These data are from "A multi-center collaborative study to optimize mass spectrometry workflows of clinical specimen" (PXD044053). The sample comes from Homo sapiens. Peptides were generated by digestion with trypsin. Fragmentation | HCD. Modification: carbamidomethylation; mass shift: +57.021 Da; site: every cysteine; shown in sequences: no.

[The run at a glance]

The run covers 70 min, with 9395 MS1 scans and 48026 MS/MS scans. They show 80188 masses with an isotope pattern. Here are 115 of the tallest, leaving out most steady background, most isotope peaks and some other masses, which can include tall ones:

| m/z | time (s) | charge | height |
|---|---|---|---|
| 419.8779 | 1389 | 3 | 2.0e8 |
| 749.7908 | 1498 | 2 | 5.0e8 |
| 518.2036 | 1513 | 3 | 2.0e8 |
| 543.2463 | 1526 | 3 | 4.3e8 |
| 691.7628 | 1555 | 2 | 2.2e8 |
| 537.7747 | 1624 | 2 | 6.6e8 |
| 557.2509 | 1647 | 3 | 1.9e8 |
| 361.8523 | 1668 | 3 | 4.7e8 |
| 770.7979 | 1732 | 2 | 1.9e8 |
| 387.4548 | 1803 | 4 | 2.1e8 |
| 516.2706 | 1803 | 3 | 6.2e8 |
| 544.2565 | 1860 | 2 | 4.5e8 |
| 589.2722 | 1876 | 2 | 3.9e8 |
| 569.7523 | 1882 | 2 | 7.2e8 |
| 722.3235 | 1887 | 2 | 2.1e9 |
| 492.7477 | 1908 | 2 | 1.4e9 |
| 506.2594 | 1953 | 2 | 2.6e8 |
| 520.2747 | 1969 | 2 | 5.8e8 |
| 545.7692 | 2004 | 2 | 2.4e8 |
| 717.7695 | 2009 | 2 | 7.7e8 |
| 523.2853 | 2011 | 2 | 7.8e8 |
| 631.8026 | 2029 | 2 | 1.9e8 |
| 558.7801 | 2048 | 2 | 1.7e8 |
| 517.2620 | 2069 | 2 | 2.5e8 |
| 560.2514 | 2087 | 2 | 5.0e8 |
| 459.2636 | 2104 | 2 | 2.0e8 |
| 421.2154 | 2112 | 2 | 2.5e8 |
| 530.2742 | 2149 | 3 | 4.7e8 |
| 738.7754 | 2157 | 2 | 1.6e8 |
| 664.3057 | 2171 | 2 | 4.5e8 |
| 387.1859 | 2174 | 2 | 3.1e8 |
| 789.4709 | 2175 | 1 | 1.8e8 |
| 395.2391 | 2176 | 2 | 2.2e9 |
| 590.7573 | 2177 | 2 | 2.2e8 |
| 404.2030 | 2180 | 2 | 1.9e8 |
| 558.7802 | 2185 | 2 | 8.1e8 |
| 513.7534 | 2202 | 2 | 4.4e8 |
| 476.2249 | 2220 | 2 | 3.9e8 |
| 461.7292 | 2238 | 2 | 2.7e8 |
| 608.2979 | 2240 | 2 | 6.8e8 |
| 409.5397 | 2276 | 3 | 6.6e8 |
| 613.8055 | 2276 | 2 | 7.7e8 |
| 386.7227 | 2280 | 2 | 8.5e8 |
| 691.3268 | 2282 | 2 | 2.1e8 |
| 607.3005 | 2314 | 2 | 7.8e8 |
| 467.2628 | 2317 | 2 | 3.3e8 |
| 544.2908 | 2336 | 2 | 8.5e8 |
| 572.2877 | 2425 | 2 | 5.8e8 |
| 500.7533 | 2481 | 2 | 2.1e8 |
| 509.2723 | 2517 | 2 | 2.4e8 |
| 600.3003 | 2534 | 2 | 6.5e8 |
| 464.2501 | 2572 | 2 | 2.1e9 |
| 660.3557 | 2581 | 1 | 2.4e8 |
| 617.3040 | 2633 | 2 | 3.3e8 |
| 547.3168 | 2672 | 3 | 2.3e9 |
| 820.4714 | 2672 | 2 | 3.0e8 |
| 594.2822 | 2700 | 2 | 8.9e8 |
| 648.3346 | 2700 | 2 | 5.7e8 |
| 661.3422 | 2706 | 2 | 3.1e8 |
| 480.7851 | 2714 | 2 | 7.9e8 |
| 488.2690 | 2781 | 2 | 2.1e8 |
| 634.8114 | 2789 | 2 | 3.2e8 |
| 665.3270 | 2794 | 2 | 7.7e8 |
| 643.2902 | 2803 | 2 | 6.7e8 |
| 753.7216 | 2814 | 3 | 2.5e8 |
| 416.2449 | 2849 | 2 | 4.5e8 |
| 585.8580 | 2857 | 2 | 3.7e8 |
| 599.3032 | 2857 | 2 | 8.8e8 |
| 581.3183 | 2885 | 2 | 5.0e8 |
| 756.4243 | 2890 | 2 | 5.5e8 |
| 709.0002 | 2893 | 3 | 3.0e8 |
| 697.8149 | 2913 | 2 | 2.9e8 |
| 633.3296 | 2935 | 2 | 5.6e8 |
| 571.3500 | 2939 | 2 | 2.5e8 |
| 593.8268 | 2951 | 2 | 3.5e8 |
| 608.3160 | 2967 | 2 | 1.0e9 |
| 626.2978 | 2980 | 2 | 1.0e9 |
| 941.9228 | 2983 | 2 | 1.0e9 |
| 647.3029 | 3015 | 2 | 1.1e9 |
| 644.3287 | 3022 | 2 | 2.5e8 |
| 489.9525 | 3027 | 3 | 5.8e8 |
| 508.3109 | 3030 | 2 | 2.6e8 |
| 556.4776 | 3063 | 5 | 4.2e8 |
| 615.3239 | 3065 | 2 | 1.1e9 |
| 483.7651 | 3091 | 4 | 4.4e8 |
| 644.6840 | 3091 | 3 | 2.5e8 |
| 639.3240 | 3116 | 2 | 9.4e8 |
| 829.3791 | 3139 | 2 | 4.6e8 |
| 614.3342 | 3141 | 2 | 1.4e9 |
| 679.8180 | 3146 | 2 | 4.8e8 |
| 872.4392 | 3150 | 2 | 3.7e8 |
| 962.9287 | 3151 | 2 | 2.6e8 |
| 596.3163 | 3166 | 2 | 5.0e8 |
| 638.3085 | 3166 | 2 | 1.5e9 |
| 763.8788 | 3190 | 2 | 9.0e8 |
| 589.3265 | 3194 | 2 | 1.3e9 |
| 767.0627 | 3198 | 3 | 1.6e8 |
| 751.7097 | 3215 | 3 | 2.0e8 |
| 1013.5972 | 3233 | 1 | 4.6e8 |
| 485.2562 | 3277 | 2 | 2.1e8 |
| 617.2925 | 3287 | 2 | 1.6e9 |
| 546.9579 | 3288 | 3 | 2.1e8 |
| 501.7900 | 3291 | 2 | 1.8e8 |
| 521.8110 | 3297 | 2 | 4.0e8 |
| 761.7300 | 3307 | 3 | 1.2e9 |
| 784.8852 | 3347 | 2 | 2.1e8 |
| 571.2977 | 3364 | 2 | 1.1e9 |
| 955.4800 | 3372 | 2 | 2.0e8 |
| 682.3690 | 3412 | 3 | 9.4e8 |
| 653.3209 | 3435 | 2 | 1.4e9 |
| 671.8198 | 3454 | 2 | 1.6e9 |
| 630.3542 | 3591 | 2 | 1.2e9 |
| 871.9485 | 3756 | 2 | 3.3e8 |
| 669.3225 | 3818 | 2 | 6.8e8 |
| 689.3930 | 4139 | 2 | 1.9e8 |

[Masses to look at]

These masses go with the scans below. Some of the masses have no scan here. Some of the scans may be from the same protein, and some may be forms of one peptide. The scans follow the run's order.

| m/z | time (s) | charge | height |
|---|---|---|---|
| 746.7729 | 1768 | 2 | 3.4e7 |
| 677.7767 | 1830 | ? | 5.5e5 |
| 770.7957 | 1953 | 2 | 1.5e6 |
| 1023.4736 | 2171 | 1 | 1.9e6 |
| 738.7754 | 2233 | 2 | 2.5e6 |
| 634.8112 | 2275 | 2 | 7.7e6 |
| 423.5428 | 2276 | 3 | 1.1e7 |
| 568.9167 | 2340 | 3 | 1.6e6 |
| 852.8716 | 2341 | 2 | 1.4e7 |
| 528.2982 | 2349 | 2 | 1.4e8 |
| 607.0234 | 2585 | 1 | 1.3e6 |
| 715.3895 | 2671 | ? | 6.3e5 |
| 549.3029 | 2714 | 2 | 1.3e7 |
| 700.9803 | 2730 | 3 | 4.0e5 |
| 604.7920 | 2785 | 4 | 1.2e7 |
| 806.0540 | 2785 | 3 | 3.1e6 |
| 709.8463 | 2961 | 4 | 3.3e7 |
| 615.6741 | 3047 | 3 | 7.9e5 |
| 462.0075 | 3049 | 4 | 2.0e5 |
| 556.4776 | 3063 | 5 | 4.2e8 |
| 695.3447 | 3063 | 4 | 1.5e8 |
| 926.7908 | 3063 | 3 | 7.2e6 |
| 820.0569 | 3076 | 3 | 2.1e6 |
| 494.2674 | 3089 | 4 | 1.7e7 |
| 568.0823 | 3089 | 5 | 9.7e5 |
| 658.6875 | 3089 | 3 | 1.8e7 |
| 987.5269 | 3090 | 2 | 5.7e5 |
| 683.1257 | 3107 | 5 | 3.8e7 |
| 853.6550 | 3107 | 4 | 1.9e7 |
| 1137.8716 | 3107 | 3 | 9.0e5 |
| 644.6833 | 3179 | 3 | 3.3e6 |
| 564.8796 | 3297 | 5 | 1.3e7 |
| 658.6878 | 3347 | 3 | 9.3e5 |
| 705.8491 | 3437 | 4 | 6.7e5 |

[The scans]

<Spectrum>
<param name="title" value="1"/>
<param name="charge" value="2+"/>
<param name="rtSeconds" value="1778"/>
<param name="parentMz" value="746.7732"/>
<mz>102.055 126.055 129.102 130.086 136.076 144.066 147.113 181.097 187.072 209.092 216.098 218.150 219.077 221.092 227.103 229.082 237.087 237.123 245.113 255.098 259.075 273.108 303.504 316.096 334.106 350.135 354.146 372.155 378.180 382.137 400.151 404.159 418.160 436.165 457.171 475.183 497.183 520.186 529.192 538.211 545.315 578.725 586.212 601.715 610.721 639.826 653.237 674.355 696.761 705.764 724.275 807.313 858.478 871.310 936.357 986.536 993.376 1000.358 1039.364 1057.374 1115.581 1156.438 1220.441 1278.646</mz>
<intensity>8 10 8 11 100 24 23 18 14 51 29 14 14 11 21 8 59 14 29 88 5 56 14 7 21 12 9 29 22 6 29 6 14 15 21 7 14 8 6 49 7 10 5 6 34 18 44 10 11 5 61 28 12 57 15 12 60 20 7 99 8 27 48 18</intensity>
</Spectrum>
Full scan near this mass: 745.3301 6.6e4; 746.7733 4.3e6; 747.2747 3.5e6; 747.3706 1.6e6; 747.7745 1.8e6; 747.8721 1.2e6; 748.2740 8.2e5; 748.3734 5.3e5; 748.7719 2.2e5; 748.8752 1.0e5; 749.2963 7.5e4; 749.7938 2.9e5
Sequence: [+42.0106]-ETYGEM[+15.9949]ADCCAK, 85%; else other, 15%
From: Albumin (ALB, P02768)
Assigned peaks:
- immonium E, 102.06
- y1-H2O, 129.10
- y1-NH3, 130.09
- immonium Y, 136.08
- a1, 144.07
- y1, 147.11
- internal GE, 187.07
- y2, 218.15
- internal YG, 221.09
- a2, 245.11
- b2-H2O, 255.10
- b2, 273.11
- internal GEM[+15.9949]-H2O, 316.10
- internal GEM[+15.9949], 334.11
- internal YGE, 350.14
- y3, 378.18
- b3-H2O, 418.16
- b4-H2O, 475.18
- y9-H2O²⁺, 520.19
- y9²⁺, 529.19
- y4, 538.21
- y10-CH4SO²⁺, 578.73
- y10-H2O²⁺, 601.72
- y10²⁺, 610.72
- y5, 653.24
- y6, 724.28
- y7-CH4SO, 807.31
- y7, 871.31
- y8-CH4SO, 936.36
- y9-CH4SO, 993.38
- y8, 1000.36
- y9-H2O, 1039.36
- y9, 1057.37
- y10-CH4SO, 1156.44
- y10, 1220.44

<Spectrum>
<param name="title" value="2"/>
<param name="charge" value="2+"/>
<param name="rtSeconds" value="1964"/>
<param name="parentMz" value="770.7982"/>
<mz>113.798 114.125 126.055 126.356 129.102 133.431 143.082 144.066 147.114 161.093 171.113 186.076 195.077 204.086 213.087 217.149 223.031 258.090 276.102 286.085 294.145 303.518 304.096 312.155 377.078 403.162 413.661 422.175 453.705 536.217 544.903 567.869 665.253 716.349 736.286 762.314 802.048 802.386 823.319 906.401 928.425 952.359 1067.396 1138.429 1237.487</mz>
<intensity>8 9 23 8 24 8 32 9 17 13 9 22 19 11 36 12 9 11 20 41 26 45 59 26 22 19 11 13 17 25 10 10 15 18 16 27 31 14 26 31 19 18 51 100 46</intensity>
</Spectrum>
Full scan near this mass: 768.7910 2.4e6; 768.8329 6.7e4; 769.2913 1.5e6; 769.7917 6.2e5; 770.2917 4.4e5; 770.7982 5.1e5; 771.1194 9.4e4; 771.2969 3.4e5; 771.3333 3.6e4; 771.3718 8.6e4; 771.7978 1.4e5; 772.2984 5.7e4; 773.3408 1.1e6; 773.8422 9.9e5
Sequence: [+42.0106]-TCVADESAENCDK, 90%
From: Albumin (ALB, P02768)
Assigned peaks:
- y1-H2O, 129.10
- b1, 144.07
- y1, 147.11
- internal VA, 171.11
- a2, 276.10
- b2-H2O, 286.09
- b2, 304.10
- b3, 403.16
- y3, 422.18
- y4, 536.22
- y5, 665.25
- y6, 736.29
- y7, 823.32
- y8, 952.36
- y9, 1067.40
- y10, 1138.43
- y11, 1237.49

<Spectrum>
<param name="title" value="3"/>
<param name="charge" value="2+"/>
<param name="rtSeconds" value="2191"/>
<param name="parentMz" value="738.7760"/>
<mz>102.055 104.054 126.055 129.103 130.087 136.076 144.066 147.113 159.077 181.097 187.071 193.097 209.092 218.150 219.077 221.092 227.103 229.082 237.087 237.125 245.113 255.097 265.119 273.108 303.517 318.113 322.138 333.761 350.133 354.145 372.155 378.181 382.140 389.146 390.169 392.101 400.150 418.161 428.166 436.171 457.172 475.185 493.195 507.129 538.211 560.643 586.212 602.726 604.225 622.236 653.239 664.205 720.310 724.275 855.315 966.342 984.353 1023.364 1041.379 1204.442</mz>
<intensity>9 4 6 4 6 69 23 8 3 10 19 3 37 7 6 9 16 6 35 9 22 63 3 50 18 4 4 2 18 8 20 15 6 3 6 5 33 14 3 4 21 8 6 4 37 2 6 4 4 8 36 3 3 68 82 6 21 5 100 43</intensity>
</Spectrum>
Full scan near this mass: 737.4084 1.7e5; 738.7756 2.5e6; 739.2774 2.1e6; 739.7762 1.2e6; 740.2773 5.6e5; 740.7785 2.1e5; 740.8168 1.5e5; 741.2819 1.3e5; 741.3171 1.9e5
Against scan 1, this peptide measures about 15.99 Da lighter. Shared peaks include scan 1's b2, y1, y2, y3, y4, y5 and y6. Shifted by that mass, divided by the ion's charge: scan 1's y7 to 855.32, y8 to 984.35, y9 to 1041.38, y10 to 1204.44, y10²⁺ to 602.73.
Sequence: [+42.0106]-ETYGEMADCCAK, 85%; else other, 15%
From: Albumin (ALB, P02768)
Assigned peaks:
- immonium E, 102.06
- immonium M, 104.05
- y1-H2O, 129.10
- y1-NH3, 130.09
- immonium Y, 136.08
- a1, 144.07
- y1, 147.11
- internal GE-CO, 159.08
- internal GE, 187.07
- internal YG-CO, 193.10
- y2, 218.15
- internal YG, 221.09
- internal TY-CO, 237.13
- a2, 245.11
- b2-H2O, 255.10
- internal TY, 265.12
- b2, 273.11
- internal GEM, 318.11
- internal TYG, 322.14
- internal YGE, 350.13
- y3, 378.18
- internal GEMA, 389.15
- b3-H2O, 418.16
- y7²⁺, 428.17
- b3, 436.17
- b4-H2O, 475.19
- b4, 493.20
- internal ADCC, 507.13
- y4, 538.21
- y10²⁺, 602.73
- b5-H2O, 604.23
- b5, 622.24
- y5, 653.24
- y6, 724.28
- y7, 855.32
- y8-H2O, 966.34
- y8, 984.35
- y9-H2O, 1023.36
- y9, 1041.38
- y10, 1204.44

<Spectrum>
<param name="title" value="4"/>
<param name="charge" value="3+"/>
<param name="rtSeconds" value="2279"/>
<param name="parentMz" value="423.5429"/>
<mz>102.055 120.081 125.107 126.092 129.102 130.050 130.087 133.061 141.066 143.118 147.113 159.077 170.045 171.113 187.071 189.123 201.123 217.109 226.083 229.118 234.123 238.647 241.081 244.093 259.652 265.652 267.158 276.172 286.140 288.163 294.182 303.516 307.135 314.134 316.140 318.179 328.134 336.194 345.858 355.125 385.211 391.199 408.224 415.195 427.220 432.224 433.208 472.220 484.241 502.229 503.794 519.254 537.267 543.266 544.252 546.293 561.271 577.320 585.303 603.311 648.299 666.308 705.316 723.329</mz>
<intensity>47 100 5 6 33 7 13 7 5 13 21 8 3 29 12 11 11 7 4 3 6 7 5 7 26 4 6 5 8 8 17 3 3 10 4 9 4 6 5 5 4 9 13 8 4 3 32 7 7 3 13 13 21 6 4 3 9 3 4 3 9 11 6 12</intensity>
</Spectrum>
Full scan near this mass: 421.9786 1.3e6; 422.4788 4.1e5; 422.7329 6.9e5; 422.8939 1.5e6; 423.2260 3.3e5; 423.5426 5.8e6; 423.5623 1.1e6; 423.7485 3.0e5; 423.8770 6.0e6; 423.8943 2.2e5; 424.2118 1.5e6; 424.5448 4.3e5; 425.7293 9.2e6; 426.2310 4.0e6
Sequence: [+42.0106]-FKDLGEENFK, 85%; else other, 15%
From: Albumin (ALB, P02768)
Assigned peaks:
- immonium E, 102.06
- immonium F, 120.08
- y1-H2O, 129.10
- y1-NH3, 130.09
- internal LG-CO, 143.12
- y1, 147.11
- internal GE-CO, 159.08
- internal LG, 171.11
- internal GE, 187.07
- internal DL-CO, 201.12
- b3²⁺, 217.11
- internal EN-H2O, 226.08
- internal DL, 229.12
- internal EN, 244.09
- y2-H2O, 276.17
- internal DLG, 286.14
- y2, 294.18
- b2, 318.18
- y3-NH3, 391.20
- y3, 408.22
- b3-H2O, 415.20
- b3, 433.21
- y4-H2O, 519.25
- y4, 537.27
- b4, 546.29
- b5-H2O, 585.30
- b5, 603.31
- y5-H2O, 648.30
- y5, 666.31
- y6-H2O, 705.32
- y6, 723.33

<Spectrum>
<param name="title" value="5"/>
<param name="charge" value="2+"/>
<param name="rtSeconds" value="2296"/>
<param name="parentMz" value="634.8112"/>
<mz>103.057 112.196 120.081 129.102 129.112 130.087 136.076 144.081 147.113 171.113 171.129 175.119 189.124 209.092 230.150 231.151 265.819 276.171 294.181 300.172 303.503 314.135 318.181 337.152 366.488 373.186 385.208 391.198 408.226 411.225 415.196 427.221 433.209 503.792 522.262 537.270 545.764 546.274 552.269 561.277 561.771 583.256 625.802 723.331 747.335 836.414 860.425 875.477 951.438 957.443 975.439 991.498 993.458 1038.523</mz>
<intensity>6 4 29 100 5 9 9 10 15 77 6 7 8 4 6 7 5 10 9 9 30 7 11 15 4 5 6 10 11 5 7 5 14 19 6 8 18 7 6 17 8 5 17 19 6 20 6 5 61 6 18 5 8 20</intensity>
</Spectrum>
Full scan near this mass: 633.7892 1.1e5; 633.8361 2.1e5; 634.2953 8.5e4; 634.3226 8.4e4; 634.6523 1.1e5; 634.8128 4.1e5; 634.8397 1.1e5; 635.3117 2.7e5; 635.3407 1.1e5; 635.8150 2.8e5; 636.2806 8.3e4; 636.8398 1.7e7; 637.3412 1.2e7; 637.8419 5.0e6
Same neutral mass as scan 4, in a different charge state and at about the same time. Recurring here: scan 4's b2, b3, y1, y2, y3, y4 and y6.
Sequence: [+42.0106]-FKDLGEENFK, 80%; else FK[+42.0106]DLGEENFK, 5%
From: Albumin (ALB, P02768)
Assigned peaks for the first candidate:
- immonium F, 120.08
- y1-H2O, 129.10
- y1-NH3, 130.09
- y1, 147.11
- y2-H2O, 276.17
- y2, 294.18
- b2-H2O, 300.17
- b2, 318.18
- y3-NH3, 391.20
- y3, 408.23
- b3-H2O, 415.20
- b3, 433.21
- y4, 537.27
- precursor-H2O²⁺, 625.80
- y6, 723.33
- y7, 836.41
- y8, 951.44
- b8-H2O, 957.44
- b8, 975.44

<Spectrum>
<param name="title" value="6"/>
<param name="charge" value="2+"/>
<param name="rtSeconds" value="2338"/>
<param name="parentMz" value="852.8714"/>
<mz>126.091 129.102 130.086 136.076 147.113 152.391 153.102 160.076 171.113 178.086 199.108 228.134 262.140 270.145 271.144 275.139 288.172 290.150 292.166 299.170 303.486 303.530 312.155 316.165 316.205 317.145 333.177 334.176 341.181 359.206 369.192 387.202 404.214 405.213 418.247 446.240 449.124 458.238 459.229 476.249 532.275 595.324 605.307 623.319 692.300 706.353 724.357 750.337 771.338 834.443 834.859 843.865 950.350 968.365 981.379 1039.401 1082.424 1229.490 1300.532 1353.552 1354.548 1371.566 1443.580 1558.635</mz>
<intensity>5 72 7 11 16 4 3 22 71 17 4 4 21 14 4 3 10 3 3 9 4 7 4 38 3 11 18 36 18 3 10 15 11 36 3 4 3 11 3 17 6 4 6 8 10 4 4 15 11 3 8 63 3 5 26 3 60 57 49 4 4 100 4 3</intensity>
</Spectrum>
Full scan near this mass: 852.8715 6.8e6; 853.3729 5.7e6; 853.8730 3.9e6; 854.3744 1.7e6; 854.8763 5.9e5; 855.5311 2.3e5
Sequence: [+42.0106]-YKAAFTECCQAADK, 85%; else other, 15%
From: Albumin (ALB, P02768)
Assigned peaks:
- y1-H2O, 129.10
- y1-NH3, 130.09
- immonium Y, 136.08
- y1, 147.11
- a1, 178.09
- y2, 262.14
- internal AAF, 290.15
- b2-H2O, 316.17
- y3, 333.18
- b2, 334.18
- b3-H2O, 387.20
- y4, 404.21
- b3, 405.21
- internal KAAF, 418.25
- internal CCQ, 449.12
- b4-H2O, 458.24
- b4, 476.25
- y5, 532.28
- a5, 595.32
- b5-H2O, 605.31
- b5, 623.32
- y6, 692.30
- b6-H2O, 706.35
- y13²⁺, 750.34
- precursor-H2O²⁺, 843.87
- y8, 981.38
- y9, 1082.42
- y10, 1229.49
- y11, 1300.53
- y12-H2O, 1353.55
- b11-H2O, 1354.55
- y12, 1371.57
- b13, 1558.64

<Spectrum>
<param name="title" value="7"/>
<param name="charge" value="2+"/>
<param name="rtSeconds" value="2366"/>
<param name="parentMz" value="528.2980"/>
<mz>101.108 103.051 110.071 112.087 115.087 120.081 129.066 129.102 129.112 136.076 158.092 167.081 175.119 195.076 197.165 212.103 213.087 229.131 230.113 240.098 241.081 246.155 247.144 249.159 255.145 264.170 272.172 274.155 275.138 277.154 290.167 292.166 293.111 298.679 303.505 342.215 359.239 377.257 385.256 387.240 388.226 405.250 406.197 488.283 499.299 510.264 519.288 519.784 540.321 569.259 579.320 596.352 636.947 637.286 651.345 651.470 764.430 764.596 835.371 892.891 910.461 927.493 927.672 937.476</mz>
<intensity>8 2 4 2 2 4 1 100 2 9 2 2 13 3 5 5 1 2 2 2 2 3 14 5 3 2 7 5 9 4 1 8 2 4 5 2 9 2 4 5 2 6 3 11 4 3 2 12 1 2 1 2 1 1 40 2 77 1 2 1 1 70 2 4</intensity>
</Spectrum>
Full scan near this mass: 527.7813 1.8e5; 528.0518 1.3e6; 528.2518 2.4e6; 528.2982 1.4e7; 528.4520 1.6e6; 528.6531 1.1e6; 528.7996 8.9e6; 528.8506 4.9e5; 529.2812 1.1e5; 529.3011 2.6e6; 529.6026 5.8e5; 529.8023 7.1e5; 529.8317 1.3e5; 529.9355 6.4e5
Sequence: KYLYEIAR, 99%
From: Albumin (ALB, P02768)
Assigned peaks:
- a1, 101.11
- immonium R-NH3, 112.09
- immonium R, 129.11
- immonium Y, 136.08
- y1-NH3, 158.09
- y1, 175.12
- y2-NH3, 229.13
- y2, 246.16
- internal YL-CO, 249.16
- a2, 264.17
- b2-H2O, 274.16
- b2-NH3, 275.14
- internal YL, 277.15
- b2, 292.17
- internal YE, 293.11
- y3-NH3, 342.22
- y3, 359.24
- a3, 377.26
- b3-H2O, 387.24
- b3-NH3, 388.23
- b3, 405.25
- internal LYE, 406.20
- y4, 488.28
- precursor-H2O²⁺, 519.29
- precursor-NH3²⁺, 519.78
- internal YLYE, 569.26
- y5, 651.35
- y6, 764.43
- y7-NH3, 910.46
- y7, 927.49

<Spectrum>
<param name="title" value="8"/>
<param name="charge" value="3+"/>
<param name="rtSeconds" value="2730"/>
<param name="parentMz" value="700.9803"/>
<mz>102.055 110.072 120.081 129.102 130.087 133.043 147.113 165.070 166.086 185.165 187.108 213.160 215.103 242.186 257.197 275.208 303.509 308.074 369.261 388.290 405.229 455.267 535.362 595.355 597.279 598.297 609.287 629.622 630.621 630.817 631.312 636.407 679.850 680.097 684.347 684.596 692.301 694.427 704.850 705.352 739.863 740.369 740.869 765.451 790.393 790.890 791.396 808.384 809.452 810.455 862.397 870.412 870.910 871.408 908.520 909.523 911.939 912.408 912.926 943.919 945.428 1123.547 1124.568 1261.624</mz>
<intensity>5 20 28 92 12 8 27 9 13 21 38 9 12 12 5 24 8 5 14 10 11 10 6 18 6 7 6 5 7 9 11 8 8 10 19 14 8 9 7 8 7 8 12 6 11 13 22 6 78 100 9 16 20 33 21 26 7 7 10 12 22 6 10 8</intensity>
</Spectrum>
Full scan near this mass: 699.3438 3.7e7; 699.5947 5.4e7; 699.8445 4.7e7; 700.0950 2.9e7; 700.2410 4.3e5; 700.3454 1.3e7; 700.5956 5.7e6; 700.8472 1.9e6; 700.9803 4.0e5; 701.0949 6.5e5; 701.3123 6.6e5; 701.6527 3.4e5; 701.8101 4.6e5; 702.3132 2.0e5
Sequence: DVM[+15.9949]CTAFHDNEETFLKK, 99%
From: Albumin (ALB, P02768)
Assigned peaks:
- immonium E, 102.06
- immonium H, 110.07
- immonium F, 120.08
- y1-H2O, 129.10
- y1-NH3, 130.09
- immonium C(cam), 133.04
- y1, 147.11
- a2, 187.11
- b2, 215.10
- y2-H2O, 257.20
- y2, 275.21
- y3, 388.29
- y4, 535.36
- y15³⁺, 629.62
- y10²⁺, 630.82
- y5, 636.41
- y12²⁺, 739.86
- y12²⁺ isotope, 740.37
- y12²⁺ 2nd isotope, 740.87
- y6, 765.45
- y13²⁺, 790.39
- y13²⁺ isotope, 790.89
- y13²⁺ 2nd isotope, 791.40
- y14²⁺, 870.41
- y14²⁺ isotope, 870.91
- y14²⁺ 2nd isotope, 871.41
- y15²⁺, 943.92

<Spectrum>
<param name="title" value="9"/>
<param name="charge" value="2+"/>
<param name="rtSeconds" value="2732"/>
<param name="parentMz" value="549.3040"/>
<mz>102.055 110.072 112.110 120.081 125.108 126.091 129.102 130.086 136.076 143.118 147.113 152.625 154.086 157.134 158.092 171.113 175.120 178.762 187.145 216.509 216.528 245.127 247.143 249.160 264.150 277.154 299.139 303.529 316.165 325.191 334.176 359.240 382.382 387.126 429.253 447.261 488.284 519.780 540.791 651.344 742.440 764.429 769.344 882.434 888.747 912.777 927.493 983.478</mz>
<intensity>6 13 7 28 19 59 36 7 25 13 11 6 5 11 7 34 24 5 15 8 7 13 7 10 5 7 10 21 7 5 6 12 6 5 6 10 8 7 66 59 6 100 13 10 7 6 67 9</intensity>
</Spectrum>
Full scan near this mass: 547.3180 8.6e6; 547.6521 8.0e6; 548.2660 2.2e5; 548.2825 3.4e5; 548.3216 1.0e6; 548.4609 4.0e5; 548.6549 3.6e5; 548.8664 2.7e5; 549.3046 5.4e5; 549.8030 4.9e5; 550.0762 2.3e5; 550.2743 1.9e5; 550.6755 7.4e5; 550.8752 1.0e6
Against scan 7, this peptide measures about 42.01 Da heavier. The peaks in common include scan 7's y1, y3, y4, y5, y6 and y7. Moved by the same mass: that scan's b2 to 334.18, b3 to 447.26.
Sequence: [+42.0106]-KYLYEIAR, 90%
From: Albumin (ALB, P02768)
Assigned peaks:
- immonium E, 102.06
- immonium Y, 136.08
- a1, 143.12
- y1-NH3, 158.09
- b1, 171.11
- y1, 175.12
- internal YL-CO, 249.16
- internal YL, 277.15
- b2-H2O, 316.17
- b2, 334.18
- y3, 359.24
- b3-H2O, 429.25
- b3, 447.26
- y4, 488.28
- precursor-NH3²⁺, 540.79
- y5, 651.34
- y6, 764.43
- y7, 927.49

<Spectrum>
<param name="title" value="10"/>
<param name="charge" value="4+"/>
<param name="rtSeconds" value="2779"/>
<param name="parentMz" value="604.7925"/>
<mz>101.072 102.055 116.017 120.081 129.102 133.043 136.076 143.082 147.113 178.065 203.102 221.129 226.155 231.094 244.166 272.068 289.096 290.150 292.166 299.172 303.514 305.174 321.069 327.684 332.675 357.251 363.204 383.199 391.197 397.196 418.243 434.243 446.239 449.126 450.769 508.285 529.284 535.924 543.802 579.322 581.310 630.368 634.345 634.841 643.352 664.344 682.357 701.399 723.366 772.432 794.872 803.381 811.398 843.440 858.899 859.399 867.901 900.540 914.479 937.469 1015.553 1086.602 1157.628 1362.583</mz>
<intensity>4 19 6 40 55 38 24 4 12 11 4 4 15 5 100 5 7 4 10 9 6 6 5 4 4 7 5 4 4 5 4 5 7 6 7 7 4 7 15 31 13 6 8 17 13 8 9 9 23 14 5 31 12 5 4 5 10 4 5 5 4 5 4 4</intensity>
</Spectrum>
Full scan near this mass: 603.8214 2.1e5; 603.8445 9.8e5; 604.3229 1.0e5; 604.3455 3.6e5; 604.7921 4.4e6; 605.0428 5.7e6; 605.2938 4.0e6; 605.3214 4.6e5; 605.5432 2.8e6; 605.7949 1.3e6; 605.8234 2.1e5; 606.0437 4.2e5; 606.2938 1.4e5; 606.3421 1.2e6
Sequence: YKAAFTECCQAADKAACLLPK, 99%
From: Albumin (ALB, P02768)
Assigned peaks:
- immonium Q, 101.07
- immonium E, 102.06
- immonium F, 120.08
- y1-H2O, 129.10
- immonium C(cam), 133.04
- immonium Y, 136.08
- internal AA, 143.08
- y1, 147.11
- y2-H2O, 226.16
- y2, 244.17
- internal CQ, 289.10
- internal AAF, 290.15
- b2, 292.17
- internal CC, 321.07
- b6-H2O²⁺, 332.68
- y3, 357.25
- b3, 363.20
- internal AAFT, 391.20
- b7-H2O²⁺, 397.20
- internal KAAF, 418.24
- b4, 434.24
- internal CCQ, 449.13
- y8²⁺, 450.77
- y9²⁺, 508.29
- y14³⁺, 535.92
- y10²⁺, 543.80
- y11²⁺, 579.32
- b5, 581.31
- y5, 630.37
- y12-H2O²⁺, 634.35
- y12-NH3²⁺, 634.84
- y12²⁺, 643.35
- b6-H2O, 664.34
- b6, 682.36
- y6, 701.40
- y13²⁺, 723.37
- y7, 772.43
- y14-NH3²⁺, 794.87
- y14²⁺, 803.38
- b7, 811.40
- y15-H2O²⁺, 858.90
- y15-NH3²⁺, 859.40
- y15²⁺, 867.90
- y8, 900.54
- y9, 1015.55
- y10, 1086.60
- y11, 1157.63

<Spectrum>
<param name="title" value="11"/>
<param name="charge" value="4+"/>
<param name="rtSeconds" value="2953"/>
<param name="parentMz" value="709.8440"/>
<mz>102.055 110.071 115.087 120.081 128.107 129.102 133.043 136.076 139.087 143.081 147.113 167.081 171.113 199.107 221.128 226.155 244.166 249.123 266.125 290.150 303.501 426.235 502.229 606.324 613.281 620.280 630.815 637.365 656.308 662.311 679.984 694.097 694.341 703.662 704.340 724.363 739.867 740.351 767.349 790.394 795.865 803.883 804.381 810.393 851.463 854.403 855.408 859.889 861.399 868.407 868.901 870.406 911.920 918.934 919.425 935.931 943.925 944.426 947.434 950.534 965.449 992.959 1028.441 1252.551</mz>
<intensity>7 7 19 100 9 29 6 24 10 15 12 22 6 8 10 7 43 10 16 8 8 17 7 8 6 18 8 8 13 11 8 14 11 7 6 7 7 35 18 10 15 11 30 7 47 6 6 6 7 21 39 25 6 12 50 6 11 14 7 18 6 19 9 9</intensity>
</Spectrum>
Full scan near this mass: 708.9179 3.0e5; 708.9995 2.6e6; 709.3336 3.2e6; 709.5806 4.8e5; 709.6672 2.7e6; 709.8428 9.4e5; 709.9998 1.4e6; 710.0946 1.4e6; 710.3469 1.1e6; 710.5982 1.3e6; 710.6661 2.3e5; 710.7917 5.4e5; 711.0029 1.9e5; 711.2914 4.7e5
Sequence: none found

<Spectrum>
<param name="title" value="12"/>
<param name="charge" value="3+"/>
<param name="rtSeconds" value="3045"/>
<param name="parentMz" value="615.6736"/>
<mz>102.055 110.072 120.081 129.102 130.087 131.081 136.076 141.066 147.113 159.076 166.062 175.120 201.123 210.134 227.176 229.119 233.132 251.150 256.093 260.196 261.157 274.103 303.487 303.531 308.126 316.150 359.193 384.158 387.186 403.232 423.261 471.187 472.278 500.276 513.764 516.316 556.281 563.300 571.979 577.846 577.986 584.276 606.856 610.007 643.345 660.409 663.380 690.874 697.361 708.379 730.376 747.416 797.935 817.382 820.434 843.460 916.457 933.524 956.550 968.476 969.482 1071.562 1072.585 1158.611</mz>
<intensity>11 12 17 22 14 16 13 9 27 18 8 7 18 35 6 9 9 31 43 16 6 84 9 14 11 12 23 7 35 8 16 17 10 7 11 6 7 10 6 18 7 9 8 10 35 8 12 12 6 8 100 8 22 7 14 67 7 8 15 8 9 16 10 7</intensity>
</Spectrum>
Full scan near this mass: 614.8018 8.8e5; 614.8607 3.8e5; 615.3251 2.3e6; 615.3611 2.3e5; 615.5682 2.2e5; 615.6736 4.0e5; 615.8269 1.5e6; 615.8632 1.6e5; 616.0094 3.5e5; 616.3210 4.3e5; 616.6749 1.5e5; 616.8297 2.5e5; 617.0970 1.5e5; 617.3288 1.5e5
Sequence: LHTLFGDKLCTVATLR, 90%
From: Albumin (ALB, P02768)
Assigned peaks:
- immonium H, 110.07
- immonium F, 120.08
- y1, 175.12
- b2, 251.15
- y15³⁺, 577.99
- precursor-NH3³⁺, 610.01
- y6, 660.41
- y12²⁺, 690.87
- y13²⁺, 747.42
- y14²⁺, 797.94
- y7, 820.43
- y8, 933.52

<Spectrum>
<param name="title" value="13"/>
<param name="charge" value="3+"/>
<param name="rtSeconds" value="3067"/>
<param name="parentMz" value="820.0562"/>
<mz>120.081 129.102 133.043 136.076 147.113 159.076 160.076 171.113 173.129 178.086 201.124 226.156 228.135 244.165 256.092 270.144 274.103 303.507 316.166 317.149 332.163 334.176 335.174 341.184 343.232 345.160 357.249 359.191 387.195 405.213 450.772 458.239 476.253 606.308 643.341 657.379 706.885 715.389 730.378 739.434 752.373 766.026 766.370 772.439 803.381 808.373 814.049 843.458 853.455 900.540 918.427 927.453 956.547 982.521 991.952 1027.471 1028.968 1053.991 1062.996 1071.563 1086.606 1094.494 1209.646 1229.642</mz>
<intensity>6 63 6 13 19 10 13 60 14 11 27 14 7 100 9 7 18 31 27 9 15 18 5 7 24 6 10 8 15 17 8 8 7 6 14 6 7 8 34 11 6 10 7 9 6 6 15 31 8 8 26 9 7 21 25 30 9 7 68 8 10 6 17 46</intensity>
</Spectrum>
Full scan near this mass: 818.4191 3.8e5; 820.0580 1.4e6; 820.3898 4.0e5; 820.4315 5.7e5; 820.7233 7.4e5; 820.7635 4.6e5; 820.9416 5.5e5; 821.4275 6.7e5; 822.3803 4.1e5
Against scan 10, this peptide measures about 42.01 Da heavier. Recurring here: scan 10's y1, y2, y3, y7, y8, y8²⁺, y10 and y14²⁺. Moved by the same mass: scan 10's b2 to 334.18, b3 to 405.21, b4 to 476.25.
Sequence: [+42.0106]-YKAAFTECCQAADKAACLLPK, 55%; else YK[+42.0106]AAFTECCQAADKAACLLPK, 30%; else other, 15%
From: Albumin (ALB, P02768)
Assigned peaks for the first candidate:
- immonium F, 120.08
- y1-H2O, 129.10
- immonium C(cam), 133.04
- immonium Y, 136.08
- y1, 147.11
- b2-NH3²⁺, 159.08
- a1, 178.09
- y2-H2O, 226.16
- y2, 244.17
- b2-H2O, 316.17
- b2-NH3, 317.15
- b2, 334.18
- internal ACL, 345.16
- y3, 357.25
- b3, 405.21
- y8²⁺, 450.77
- b4-H2O, 458.24
- b4, 476.25
- y7, 772.44
- y14²⁺, 803.38
- precursor-H2O³⁺, 814.05
- y8, 900.54
- y16²⁺, 918.43
- y17²⁺, 991.95
- y18²⁺, 1027.47
- y19-H2O²⁺, 1053.99
- y19²⁺, 1063.00
- y10, 1086.61

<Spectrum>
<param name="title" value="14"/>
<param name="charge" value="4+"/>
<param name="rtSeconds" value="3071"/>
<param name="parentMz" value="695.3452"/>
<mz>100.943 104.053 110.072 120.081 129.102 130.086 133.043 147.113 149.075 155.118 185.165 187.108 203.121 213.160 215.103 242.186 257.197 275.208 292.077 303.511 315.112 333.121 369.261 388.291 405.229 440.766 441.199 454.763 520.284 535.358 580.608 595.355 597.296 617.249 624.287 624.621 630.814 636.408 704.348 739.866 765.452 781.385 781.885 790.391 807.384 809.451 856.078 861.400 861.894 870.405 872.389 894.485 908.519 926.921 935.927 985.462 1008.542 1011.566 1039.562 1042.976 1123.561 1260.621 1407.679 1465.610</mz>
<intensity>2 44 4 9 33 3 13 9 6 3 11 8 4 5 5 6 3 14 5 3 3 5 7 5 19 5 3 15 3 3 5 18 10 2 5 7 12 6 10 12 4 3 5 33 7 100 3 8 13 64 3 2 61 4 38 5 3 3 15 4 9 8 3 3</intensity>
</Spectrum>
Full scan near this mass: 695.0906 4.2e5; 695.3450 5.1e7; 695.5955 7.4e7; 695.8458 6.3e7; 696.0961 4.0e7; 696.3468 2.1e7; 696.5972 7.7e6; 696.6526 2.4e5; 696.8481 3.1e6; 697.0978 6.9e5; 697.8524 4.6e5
Compared with scan 8, the neutral mass is about 677.43 Da heavier. Shared peaks include scan 8's y3, y4, y5, y6, y10²⁺, y12²⁺, y13²⁺ and y14²⁺.
Sequence: LVRPEVDVMCTAFHDNEETFLKK, 99%
From: Albumin (ALB, P02768)
Assigned peaks:
- immonium M, 104.05
- immonium H, 110.07
- immonium F, 120.08
- y1-H2O, 129.10
- y1-NH3, 130.09
- immonium C(cam), 133.04
- y1, 147.11
- a2, 185.17
- internal VD-CO, 187.11
- b2, 213.16
- internal VD, 215.10
- internal LK, 242.19
- y2-H2O, 257.20
- y2, 275.21
- internal MC, 292.08
- internal CTA-H2O, 315.11
- internal CTA, 333.12
- b3, 369.26
- y3, 388.29
- b7²⁺, 405.23
- internal PEVD, 441.20
- b8²⁺, 454.76
- b9²⁺, 520.28
- y4, 535.36
- y14³⁺, 580.61
- b5, 595.36
- y15³⁺, 624.29
- y15³⁺ isotope, 624.62
- y10²⁺, 630.81
- y5, 636.41
- y11²⁺, 704.35
- y12²⁺, 739.87
- y6, 765.45
- y13-H2O²⁺, 781.39
- y13-NH3²⁺, 781.89
- y13²⁺, 790.39
- b7, 809.45
- y21³⁺, 856.08
- y14-H2O²⁺, 861.40
- y14-NH3²⁺, 861.89
- y14²⁺, 870.41
- y7, 894.49
- b8, 908.52
- y15-H2O²⁺, 926.92
- y15²⁺, 935.93
- y16²⁺, 985.46
- y8, 1008.54
- a9, 1011.57
- b9, 1039.56
- y17²⁺, 1042.98
- y9, 1123.56
- y10, 1260.62
- y11, 1407.68

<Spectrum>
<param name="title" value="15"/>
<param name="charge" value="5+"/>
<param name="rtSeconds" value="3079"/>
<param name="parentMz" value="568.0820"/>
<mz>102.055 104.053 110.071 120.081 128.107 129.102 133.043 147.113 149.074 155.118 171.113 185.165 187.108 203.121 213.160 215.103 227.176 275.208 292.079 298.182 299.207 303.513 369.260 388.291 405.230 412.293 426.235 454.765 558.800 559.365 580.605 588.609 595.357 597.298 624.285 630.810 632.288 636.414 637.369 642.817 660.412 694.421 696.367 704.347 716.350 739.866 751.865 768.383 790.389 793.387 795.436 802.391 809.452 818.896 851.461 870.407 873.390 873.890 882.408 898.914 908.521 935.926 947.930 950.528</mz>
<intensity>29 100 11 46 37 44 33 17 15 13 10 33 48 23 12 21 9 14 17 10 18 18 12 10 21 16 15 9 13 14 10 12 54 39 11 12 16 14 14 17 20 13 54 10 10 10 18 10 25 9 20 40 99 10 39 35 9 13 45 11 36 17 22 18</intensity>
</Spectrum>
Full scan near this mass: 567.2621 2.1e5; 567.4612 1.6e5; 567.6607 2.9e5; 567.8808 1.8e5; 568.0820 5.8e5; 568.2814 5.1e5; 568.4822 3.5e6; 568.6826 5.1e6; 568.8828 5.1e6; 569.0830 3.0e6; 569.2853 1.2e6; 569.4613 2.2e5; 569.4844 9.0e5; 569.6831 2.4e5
Sequence: unassigned

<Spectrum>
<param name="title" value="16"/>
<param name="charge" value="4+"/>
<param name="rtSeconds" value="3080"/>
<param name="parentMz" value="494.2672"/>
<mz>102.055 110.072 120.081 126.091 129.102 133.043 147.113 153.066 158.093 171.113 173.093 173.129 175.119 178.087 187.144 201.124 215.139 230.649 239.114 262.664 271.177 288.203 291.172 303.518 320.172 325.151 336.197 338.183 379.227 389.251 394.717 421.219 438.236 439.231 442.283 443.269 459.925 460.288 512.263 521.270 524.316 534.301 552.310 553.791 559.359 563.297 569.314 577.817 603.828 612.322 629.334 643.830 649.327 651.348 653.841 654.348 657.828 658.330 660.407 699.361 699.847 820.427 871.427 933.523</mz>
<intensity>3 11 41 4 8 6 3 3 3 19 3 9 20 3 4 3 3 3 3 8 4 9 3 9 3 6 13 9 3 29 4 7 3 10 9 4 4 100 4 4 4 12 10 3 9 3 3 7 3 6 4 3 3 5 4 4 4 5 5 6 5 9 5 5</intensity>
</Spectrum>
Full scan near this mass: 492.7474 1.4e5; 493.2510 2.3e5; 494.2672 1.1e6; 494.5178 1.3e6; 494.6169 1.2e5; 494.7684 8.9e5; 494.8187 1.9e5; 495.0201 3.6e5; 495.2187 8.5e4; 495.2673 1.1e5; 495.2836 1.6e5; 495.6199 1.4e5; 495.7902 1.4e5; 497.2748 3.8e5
Compared with scan 12, this peptide measures about 129.04 Da heavier. Shared peaks include that scan's y1, y6, y7 and y8.
Sequence: SLHTLFGDK[+42.0106]LCTVATLR, 90%
From: Albumin (ALB, P02768)
Assigned peaks:
- immonium H, 110.07
- immonium F, 120.08
- immonium K(ac)-NH3, 126.09
- immonium C(cam), 133.04
- y1-NH3, 158.09
- internal VA, 171.11
- internal AT, 173.09
- a2, 173.13
- y1, 175.12
- internal TL-CO, 187.14
- b2, 201.12
- internal TL, 215.14
- y4²⁺, 230.65
- internal HT, 239.11
- y2-NH3, 271.18
- y2, 288.20
- b3-H2O, 320.17
- b3, 338.18
- y3, 389.25
- b4-H2O, 421.22
- b4, 439.23
- y4-H2O, 442.28
- y4-NH3, 443.27
- y4, 460.29
- b9-H2O²⁺, 512.26
- b9²⁺, 521.27
- a5, 524.32
- b5-H2O, 534.30
- b5, 552.31
- y5, 559.36
- b10²⁺, 577.82
- y11-H2O²⁺, 629.33
- b11-NH3²⁺, 649.33
- b11²⁺, 657.83
- b11²⁺ isotope, 658.33
- y6, 660.41
- b12-H2O²⁺, 699.36
- b12-NH3²⁺, 699.85
- y7, 820.43
- b8, 871.43
- y8, 933.52

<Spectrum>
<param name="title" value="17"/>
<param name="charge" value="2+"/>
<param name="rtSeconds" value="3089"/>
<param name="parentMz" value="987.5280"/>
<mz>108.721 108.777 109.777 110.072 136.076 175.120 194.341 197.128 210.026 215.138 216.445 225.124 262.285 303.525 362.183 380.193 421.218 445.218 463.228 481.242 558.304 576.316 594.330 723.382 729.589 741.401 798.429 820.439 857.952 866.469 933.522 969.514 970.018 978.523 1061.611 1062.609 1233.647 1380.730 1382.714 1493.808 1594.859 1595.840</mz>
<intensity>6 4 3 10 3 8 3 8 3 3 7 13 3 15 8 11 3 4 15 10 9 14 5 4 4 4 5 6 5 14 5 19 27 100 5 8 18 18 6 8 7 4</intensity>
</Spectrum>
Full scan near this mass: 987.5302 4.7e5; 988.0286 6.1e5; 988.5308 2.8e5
The same neutral mass as scan 16, at another charge and at about the same time. A modification may sit on another residue here, which would move the fragments between the two sites. Shared peaks include scan 16's y1, y7 and y8.
Sequence: [+42.0106]-SLHTLFGDKLCTVATLR, 90%
From: Albumin (ALB, P02768)
Assigned peaks:
- immonium H, 110.07
- y1, 175.12
- a2, 215.14
- b2-H2O, 225.12
- b3-H2O, 362.18
- b3, 380.19
- b4-H2O, 463.23
- b4, 481.24
- b5-H2O, 576.32
- b5, 594.33
- b6-H2O, 723.38
- b6, 741.40
- b7, 798.43
- y7, 820.44
- y15-NH3²⁺, 857.95
- y15²⁺, 866.47
- y8, 933.52
- precursor-H2O²⁺, 978.52
- y9, 1061.61
- y11, 1233.65
- y12, 1380.73
- y13, 1493.81
- y14, 1594.86

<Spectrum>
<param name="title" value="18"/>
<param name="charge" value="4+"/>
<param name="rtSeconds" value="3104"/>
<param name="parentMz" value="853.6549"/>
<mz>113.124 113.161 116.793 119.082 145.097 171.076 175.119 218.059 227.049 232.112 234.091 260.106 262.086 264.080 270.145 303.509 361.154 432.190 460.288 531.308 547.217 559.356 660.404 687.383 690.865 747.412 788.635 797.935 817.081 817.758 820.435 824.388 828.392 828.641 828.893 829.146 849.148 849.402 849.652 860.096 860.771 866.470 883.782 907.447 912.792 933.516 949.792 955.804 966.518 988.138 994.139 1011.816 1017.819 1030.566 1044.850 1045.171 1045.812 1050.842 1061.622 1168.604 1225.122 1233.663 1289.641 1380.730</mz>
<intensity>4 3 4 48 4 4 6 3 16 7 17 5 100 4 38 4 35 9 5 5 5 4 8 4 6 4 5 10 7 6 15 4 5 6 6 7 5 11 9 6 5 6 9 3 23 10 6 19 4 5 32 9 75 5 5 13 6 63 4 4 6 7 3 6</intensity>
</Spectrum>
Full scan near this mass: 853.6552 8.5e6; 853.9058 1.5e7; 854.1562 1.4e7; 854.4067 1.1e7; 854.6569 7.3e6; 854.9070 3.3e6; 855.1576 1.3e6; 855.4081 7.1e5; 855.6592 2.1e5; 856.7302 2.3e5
Compared with scan 12, the neutral mass is about 1566.59 Da heavier. Recurring here: scan 12's y1, y6, y7, y8, y12²⁺, y13²⁺ and y14²⁺.
Sequence: TCVADESAENCDKSLHTLFGDKLCTVATLR, 99%
From: Albumin (ALB, P02768)
Assigned peaks:
- y1, 175.12
- internal CV-CO, 232.11
- a2, 234.09
- internal CV, 260.11
- b2, 262.09
- b3, 361.15
- b4, 432.19
- y4, 460.29
- y9²⁺, 531.31
- b5, 547.22
- y5, 559.36
- y6, 660.40
- y18³⁺, 687.38
- y12²⁺, 690.87
- y13²⁺, 747.41
- y14²⁺, 797.94
- y21³⁺, 817.08
- y7, 820.44
- y29⁴⁺, 828.39
- y29⁴⁺ isotope, 828.64
- y29⁴⁺ 2nd isotope, 828.89
- y29⁴⁺ 3rd isotope, 829.15
- precursor-H2O⁴⁺, 849.15
- precursor-NH3⁴⁺, 849.40
- precursor-NH3⁴⁺ isotope, 849.65
- y22³⁺, 860.10
- y15²⁺, 866.47
- y23³⁺, 883.78
- y24³⁺, 912.79
- y8, 933.52
- y25³⁺, 955.80
- y17²⁺, 966.52
- y26³⁺, 994.14
- y27³⁺, 1017.82
- y18²⁺, 1030.57
- y28³⁺, 1050.84
- y9, 1061.62
- y21²⁺, 1225.12
- y11, 1233.66
- y22²⁺, 1289.64
- y12, 1380.73

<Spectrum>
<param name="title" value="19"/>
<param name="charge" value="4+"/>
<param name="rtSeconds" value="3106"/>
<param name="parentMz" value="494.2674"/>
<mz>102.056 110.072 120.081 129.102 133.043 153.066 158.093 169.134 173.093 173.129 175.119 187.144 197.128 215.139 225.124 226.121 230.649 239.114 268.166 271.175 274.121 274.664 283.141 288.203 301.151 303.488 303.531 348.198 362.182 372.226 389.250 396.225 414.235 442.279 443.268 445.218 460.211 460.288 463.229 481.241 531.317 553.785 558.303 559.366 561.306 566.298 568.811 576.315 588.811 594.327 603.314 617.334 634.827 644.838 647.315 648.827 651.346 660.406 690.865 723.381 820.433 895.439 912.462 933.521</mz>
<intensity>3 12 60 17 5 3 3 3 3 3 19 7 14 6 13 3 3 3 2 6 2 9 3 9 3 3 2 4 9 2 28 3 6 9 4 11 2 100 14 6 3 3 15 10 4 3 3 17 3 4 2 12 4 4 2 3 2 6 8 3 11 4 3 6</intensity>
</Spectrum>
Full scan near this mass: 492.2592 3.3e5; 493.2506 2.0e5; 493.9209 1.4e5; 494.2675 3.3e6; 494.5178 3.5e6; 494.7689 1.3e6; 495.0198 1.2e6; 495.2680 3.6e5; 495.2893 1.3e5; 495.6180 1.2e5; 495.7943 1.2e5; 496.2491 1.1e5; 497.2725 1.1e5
Same precursor as scan 16 and at about the same time. A modification may sit on another residue here, which would move the fragments between the two sites. Shared peaks include that scan's y1, y2, y3, y4, y4²⁺, y6, y7 and y8.
Sequence: [+42.0106]-SLHTLFGDKLCTVATLR, 90%
From: Albumin (ALB, P02768)
Assigned peaks:
- a1, 102.06
- immonium H, 110.07
- immonium F, 120.08
- immonium C(cam), 133.04
- y1-NH3, 158.09
- internal AT, 173.09
- y1, 175.12
- a2, 215.14
- b2-H2O, 225.12
- y4²⁺, 230.65
- internal HT, 239.11
- y2-NH3, 271.18
- internal LC, 274.12
- y2, 288.20
- internal GDK, 301.15
- b3-H2O, 362.18
- y3-NH3, 372.23
- y3, 389.25
- internal GDKL, 414.24
- y4-H2O, 442.28
- y4-NH3, 443.27
- y4, 460.29
- b4-H2O, 463.23
- b4, 481.24
- y9²⁺, 531.32
- b10-H2O²⁺, 568.81
- b5-H2O, 576.32
- b5, 594.33
- y11²⁺, 617.33
- b11-H2O²⁺, 648.83
- y6, 660.41
- y12²⁺, 690.87
- b6-H2O, 723.38
- y7, 820.43
- b8-H2O, 895.44
- y8, 933.52

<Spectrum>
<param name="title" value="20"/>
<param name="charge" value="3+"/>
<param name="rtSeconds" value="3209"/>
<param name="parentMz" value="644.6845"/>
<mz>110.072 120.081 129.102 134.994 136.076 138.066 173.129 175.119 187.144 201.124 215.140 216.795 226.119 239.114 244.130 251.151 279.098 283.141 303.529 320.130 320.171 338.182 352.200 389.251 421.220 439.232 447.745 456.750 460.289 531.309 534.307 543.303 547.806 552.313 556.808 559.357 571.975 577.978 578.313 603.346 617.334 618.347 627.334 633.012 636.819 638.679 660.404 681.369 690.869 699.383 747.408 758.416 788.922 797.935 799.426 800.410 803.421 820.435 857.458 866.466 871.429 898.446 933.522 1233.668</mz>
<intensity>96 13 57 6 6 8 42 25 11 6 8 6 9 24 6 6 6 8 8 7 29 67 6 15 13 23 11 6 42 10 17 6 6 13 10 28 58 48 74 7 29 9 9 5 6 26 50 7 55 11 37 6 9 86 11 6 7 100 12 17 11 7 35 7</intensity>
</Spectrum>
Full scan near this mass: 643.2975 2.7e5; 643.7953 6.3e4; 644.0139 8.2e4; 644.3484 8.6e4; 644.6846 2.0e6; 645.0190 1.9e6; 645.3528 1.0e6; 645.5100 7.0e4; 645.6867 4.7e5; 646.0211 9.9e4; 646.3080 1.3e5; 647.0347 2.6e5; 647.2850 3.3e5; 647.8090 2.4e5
Compared with scan 16, this peptide measures about 42.01 Da lighter. Recurring here: that scan's b8, y1, y3, y4, y5, y6, y7 and y8. Moved by the same mass, divided by the ion's charge: scan 16's b10²⁺ to 556.81, b11²⁺ to 636.82.
Sequence: SLHTLFGDKLCTVATLR, 99%
From: Albumin (ALB, P02768)
Assigned peaks:
- immonium H, 110.07
- immonium F, 120.08
- a2, 173.13
- y1, 175.12
- internal TL-CO, 187.14
- b2, 201.12
- internal TL, 215.14
- internal HT, 239.11
- internal DK, 244.13
- internal LH, 251.15
- b3-H2O, 320.17
- b3, 338.18
- internal LHT, 352.20
- y3, 389.25
- b4-H2O, 421.22
- b4, 439.23
- y4, 460.29
- y9²⁺, 531.31
- b5-H2O, 534.31
- b10-H2O²⁺, 547.81
- b5, 552.31
- b10²⁺, 556.81
- y5, 559.36
- y15³⁺, 577.98
- y15³⁺ isotope, 578.31
- y11²⁺, 617.33
- b11²⁺, 636.82
- precursor-H2O³⁺, 638.68
- y6, 660.40
- b6-H2O, 681.37
- y12²⁺, 690.87
- b6, 699.38
- y13²⁺, 747.41
- y14-H2O²⁺, 788.92
- y14²⁺, 797.94
- y7, 820.44
- y15-H2O²⁺, 857.46
- y15²⁺, 866.47
- b8, 871.43
- y8, 933.52
- y11, 1233.67

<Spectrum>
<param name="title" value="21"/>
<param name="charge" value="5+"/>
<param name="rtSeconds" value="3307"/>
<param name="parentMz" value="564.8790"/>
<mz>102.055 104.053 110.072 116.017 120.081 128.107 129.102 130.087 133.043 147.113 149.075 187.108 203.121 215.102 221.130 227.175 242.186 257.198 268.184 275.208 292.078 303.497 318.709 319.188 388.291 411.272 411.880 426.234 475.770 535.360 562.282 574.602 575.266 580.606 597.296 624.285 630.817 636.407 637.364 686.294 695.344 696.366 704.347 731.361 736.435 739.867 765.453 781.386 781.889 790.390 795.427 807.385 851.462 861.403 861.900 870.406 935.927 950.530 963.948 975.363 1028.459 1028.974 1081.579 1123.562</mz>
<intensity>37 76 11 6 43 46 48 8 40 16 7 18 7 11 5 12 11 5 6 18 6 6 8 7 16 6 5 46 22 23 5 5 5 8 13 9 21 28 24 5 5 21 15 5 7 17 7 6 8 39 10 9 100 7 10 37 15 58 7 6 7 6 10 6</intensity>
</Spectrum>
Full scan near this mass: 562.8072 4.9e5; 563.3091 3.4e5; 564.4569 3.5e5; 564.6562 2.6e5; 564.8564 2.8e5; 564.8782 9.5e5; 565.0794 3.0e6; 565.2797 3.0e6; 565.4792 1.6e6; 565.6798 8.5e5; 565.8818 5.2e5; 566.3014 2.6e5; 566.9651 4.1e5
Against scan 14, this peptide measures about 42.01 Da heavier. Recurring here: that scan's y10²⁺, y11²⁺, y12²⁺, y13²⁺, y14²⁺, y14³⁺, y15²⁺ and y15³⁺. Moved by the same mass, divided by the ion's charge: that scan's b3 to 411.27, b5 to 637.36, b7 to 851.46, b7²⁺ to 426.23, b8 to 950.53.
Sequence: [+42.0106]-LVRPEVDVMCTAFHDNEETFLKK, 75%; else other, 25%
From: Albumin (ALB, P02768), if the peptide is right
Assigned peaks:
- immonium E, 102.06
- immonium M, 104.05
- immonium H, 110.07
- immonium F, 120.08
- a1, 128.11
- y1-H2O, 129.10
- y1-NH3, 130.09
- immonium C(cam), 133.04
- y1, 147.11
- internal VD-CO, 187.11
- internal VD, 215.10
- a2, 227.18
- internal LK, 242.19
- y2-H2O, 257.20
- y4²⁺, 268.18
- y2, 275.21
- internal MC, 292.08
- y5²⁺, 318.71
- b5²⁺, 319.19
- y3, 388.29
- b3, 411.27
- b7²⁺, 426.23
- b8²⁺, 475.77
- y4, 535.36
- y9²⁺, 562.28
- y14³⁺, 580.61
- y15³⁺, 624.29
- y10²⁺, 630.82
- y5, 636.41
- b5, 637.36
- y11-H2O²⁺, 695.34
- y11²⁺, 704.35
- y12-NH3²⁺, 731.36
- b6, 736.44
- y12²⁺, 739.87
- y6, 765.45
- y13-H2O²⁺, 781.39
- y13-H2O²⁺ isotope, 781.89
- y13²⁺, 790.39
- b7, 851.46
- y14-H2O²⁺, 861.40
- y14-NH3²⁺, 861.90
- y14²⁺, 870.41
- y15²⁺, 935.93
- b8, 950.53
- b16²⁺, 963.95
- b17²⁺, 1028.46
- b9, 1081.58
- y9, 1123.56

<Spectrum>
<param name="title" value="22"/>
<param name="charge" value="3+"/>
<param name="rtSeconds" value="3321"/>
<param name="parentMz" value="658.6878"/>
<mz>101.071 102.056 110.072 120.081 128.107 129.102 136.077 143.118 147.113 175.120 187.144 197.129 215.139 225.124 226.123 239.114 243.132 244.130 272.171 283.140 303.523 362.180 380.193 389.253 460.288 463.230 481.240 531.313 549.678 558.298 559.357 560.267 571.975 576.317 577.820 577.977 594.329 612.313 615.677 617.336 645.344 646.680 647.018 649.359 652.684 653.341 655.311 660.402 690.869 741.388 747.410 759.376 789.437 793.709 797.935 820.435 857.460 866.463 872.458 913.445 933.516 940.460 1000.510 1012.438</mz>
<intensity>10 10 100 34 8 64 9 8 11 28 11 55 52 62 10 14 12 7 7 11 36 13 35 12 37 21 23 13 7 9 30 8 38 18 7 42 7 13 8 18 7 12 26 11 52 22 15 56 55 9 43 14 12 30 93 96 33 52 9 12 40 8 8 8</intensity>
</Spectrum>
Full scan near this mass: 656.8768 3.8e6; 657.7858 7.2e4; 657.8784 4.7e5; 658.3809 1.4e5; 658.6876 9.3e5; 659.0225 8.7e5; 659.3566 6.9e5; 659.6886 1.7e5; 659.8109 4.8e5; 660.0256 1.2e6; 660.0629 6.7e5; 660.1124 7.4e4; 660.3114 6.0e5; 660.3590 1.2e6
The same neutral mass as scan 17, in a different charge state, but 4 min later. Recurring here: scan 17's b3, b4, b5, b6, y1, y7, y8 and y15²⁺.
Sequence: [+42.0106]-SLHTLFGDKLCTVATLR, 85%; else other, 15%
From: Albumin (ALB, P02768)
Assigned peaks:
- a1, 102.06
- immonium H, 110.07
- immonium F, 120.08
- y1, 175.12
- a2, 215.14
- b2-H2O, 225.12
- internal HT, 239.11
- b2, 243.13
- internal DK, 244.13
- b3-H2O, 362.18
- b3, 380.19
- y3, 389.25
- y4, 460.29
- b4-H2O, 463.23
- b4, 481.24
- y9²⁺, 531.31
- y5, 559.36
- b5-H2O, 576.32
- b10²⁺, 577.82
- y15³⁺, 577.98
- b5, 594.33
- y16³⁺, 615.68
- y11²⁺, 617.34
- precursor-H2O³⁺, 652.68
- y6, 660.40
- y12²⁺, 690.87
- b6, 741.39
- y13²⁺, 747.41
- y14²⁺, 797.94
- y7, 820.44
- y15-H2O²⁺, 857.46
- y15²⁺, 866.46
- b8, 913.45
- y8, 933.52

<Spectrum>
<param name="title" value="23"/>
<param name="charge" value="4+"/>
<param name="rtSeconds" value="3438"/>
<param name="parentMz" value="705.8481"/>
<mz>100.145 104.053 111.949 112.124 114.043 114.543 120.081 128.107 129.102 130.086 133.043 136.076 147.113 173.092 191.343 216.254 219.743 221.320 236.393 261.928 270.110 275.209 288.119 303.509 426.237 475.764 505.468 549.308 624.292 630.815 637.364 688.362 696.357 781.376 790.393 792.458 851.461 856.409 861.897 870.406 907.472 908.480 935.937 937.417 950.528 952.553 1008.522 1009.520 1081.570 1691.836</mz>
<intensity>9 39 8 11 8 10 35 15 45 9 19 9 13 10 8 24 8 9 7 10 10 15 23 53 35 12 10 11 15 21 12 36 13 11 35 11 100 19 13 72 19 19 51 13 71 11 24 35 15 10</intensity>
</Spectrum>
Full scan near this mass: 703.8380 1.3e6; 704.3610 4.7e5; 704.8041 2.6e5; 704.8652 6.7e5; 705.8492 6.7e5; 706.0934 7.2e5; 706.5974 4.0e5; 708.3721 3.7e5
Sequence: unknown

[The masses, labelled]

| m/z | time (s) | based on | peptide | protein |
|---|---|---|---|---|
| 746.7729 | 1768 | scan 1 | [+42.0106]-ETYGEM[+15.9949]ADCCAK | ALB |
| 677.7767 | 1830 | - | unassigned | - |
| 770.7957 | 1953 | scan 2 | [+42.0106]-TCVADESAENCDK | ALB |
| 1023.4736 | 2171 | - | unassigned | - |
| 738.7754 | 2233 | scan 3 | [+42.0106]-ETYGEMADCCAK | ALB |
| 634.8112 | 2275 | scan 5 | [+42.0106]-FKDLGEENFK (site uncertain) | ALB |
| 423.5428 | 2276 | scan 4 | [+42.0106]-FKDLGEENFK | ALB |
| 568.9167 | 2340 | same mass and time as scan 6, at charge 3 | [+42.0106]-YKAAFTECCQAADK | ALB |
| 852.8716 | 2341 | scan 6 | [+42.0106]-YKAAFTECCQAADK | ALB |
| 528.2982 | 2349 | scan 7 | KYLYEIAR | ALB |
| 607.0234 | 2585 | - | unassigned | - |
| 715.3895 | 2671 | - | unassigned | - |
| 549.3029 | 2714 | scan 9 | [+42.0106]-KYLYEIAR | ALB |
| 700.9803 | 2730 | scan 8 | DVM[+15.9949]CTAFHDNEETFLKK | ALB |
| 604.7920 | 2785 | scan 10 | YKAAFTECCQAADKAACLLPK | ALB |
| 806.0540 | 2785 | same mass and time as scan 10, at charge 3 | YKAAFTECCQAADKAACLLPK | ALB |
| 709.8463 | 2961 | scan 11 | unassigned | - |
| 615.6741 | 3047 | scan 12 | LHTLFGDKLCTVATLR | ALB |
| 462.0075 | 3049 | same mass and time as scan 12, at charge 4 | LHTLFGDKLCTVATLR | ALB |
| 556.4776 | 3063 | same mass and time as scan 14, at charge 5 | LVRPEVDVMCTAFHDNEETFLKK | ALB |
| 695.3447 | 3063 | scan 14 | LVRPEVDVMCTAFHDNEETFLKK | ALB |
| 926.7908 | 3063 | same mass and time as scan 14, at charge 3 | LVRPEVDVMCTAFHDNEETFLKK | ALB |
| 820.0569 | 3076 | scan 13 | [+42.0106]-YKAAFTECCQAADKAACLLPK (site uncertain) | ALB |
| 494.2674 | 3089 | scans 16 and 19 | SLHTLFGDK[+42.0106]LCTVATLR | ALB |
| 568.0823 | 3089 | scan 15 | unassigned | - |
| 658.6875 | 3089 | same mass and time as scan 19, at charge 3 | [+42.0106]-SLHTLFGDKLCTVATLR | ALB |
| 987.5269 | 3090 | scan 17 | [+42.0106]-SLHTLFGDKLCTVATLR | ALB |
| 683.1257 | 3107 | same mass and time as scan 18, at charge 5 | TCVADESAENCDKSLHTLFGDKLCTVATLR | ALB |
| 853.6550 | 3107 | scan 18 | TCVADESAENCDKSLHTLFGDKLCTVATLR | ALB |
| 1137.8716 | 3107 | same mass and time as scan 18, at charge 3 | TCVADESAENCDKSLHTLFGDKLCTVATLR | ALB |
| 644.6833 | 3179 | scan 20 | SLHTLFGDKLCTVATLR | ALB |
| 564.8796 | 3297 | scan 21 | [+42.0106]-LVRPEVDVMCTAFHDNEETFLKK (uncertain) | ALB, if the peptide is right |
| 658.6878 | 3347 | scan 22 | [+42.0106]-SLHTLFGDKLCTVATLR | ALB |
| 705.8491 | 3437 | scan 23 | unassigned | - |

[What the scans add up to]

- Scans 1, 2, 3, 4, 5, 6, 7, 8, 9, 10, 12, 13, 14, 16, 17, 18, 19, 20 and 22: 11 peptides of Albumin (ALB, P02768). These scans cover residues 35-44, 76-117, 139-168 and 185-205 of its 609 residues. Scan 21 may belong here too.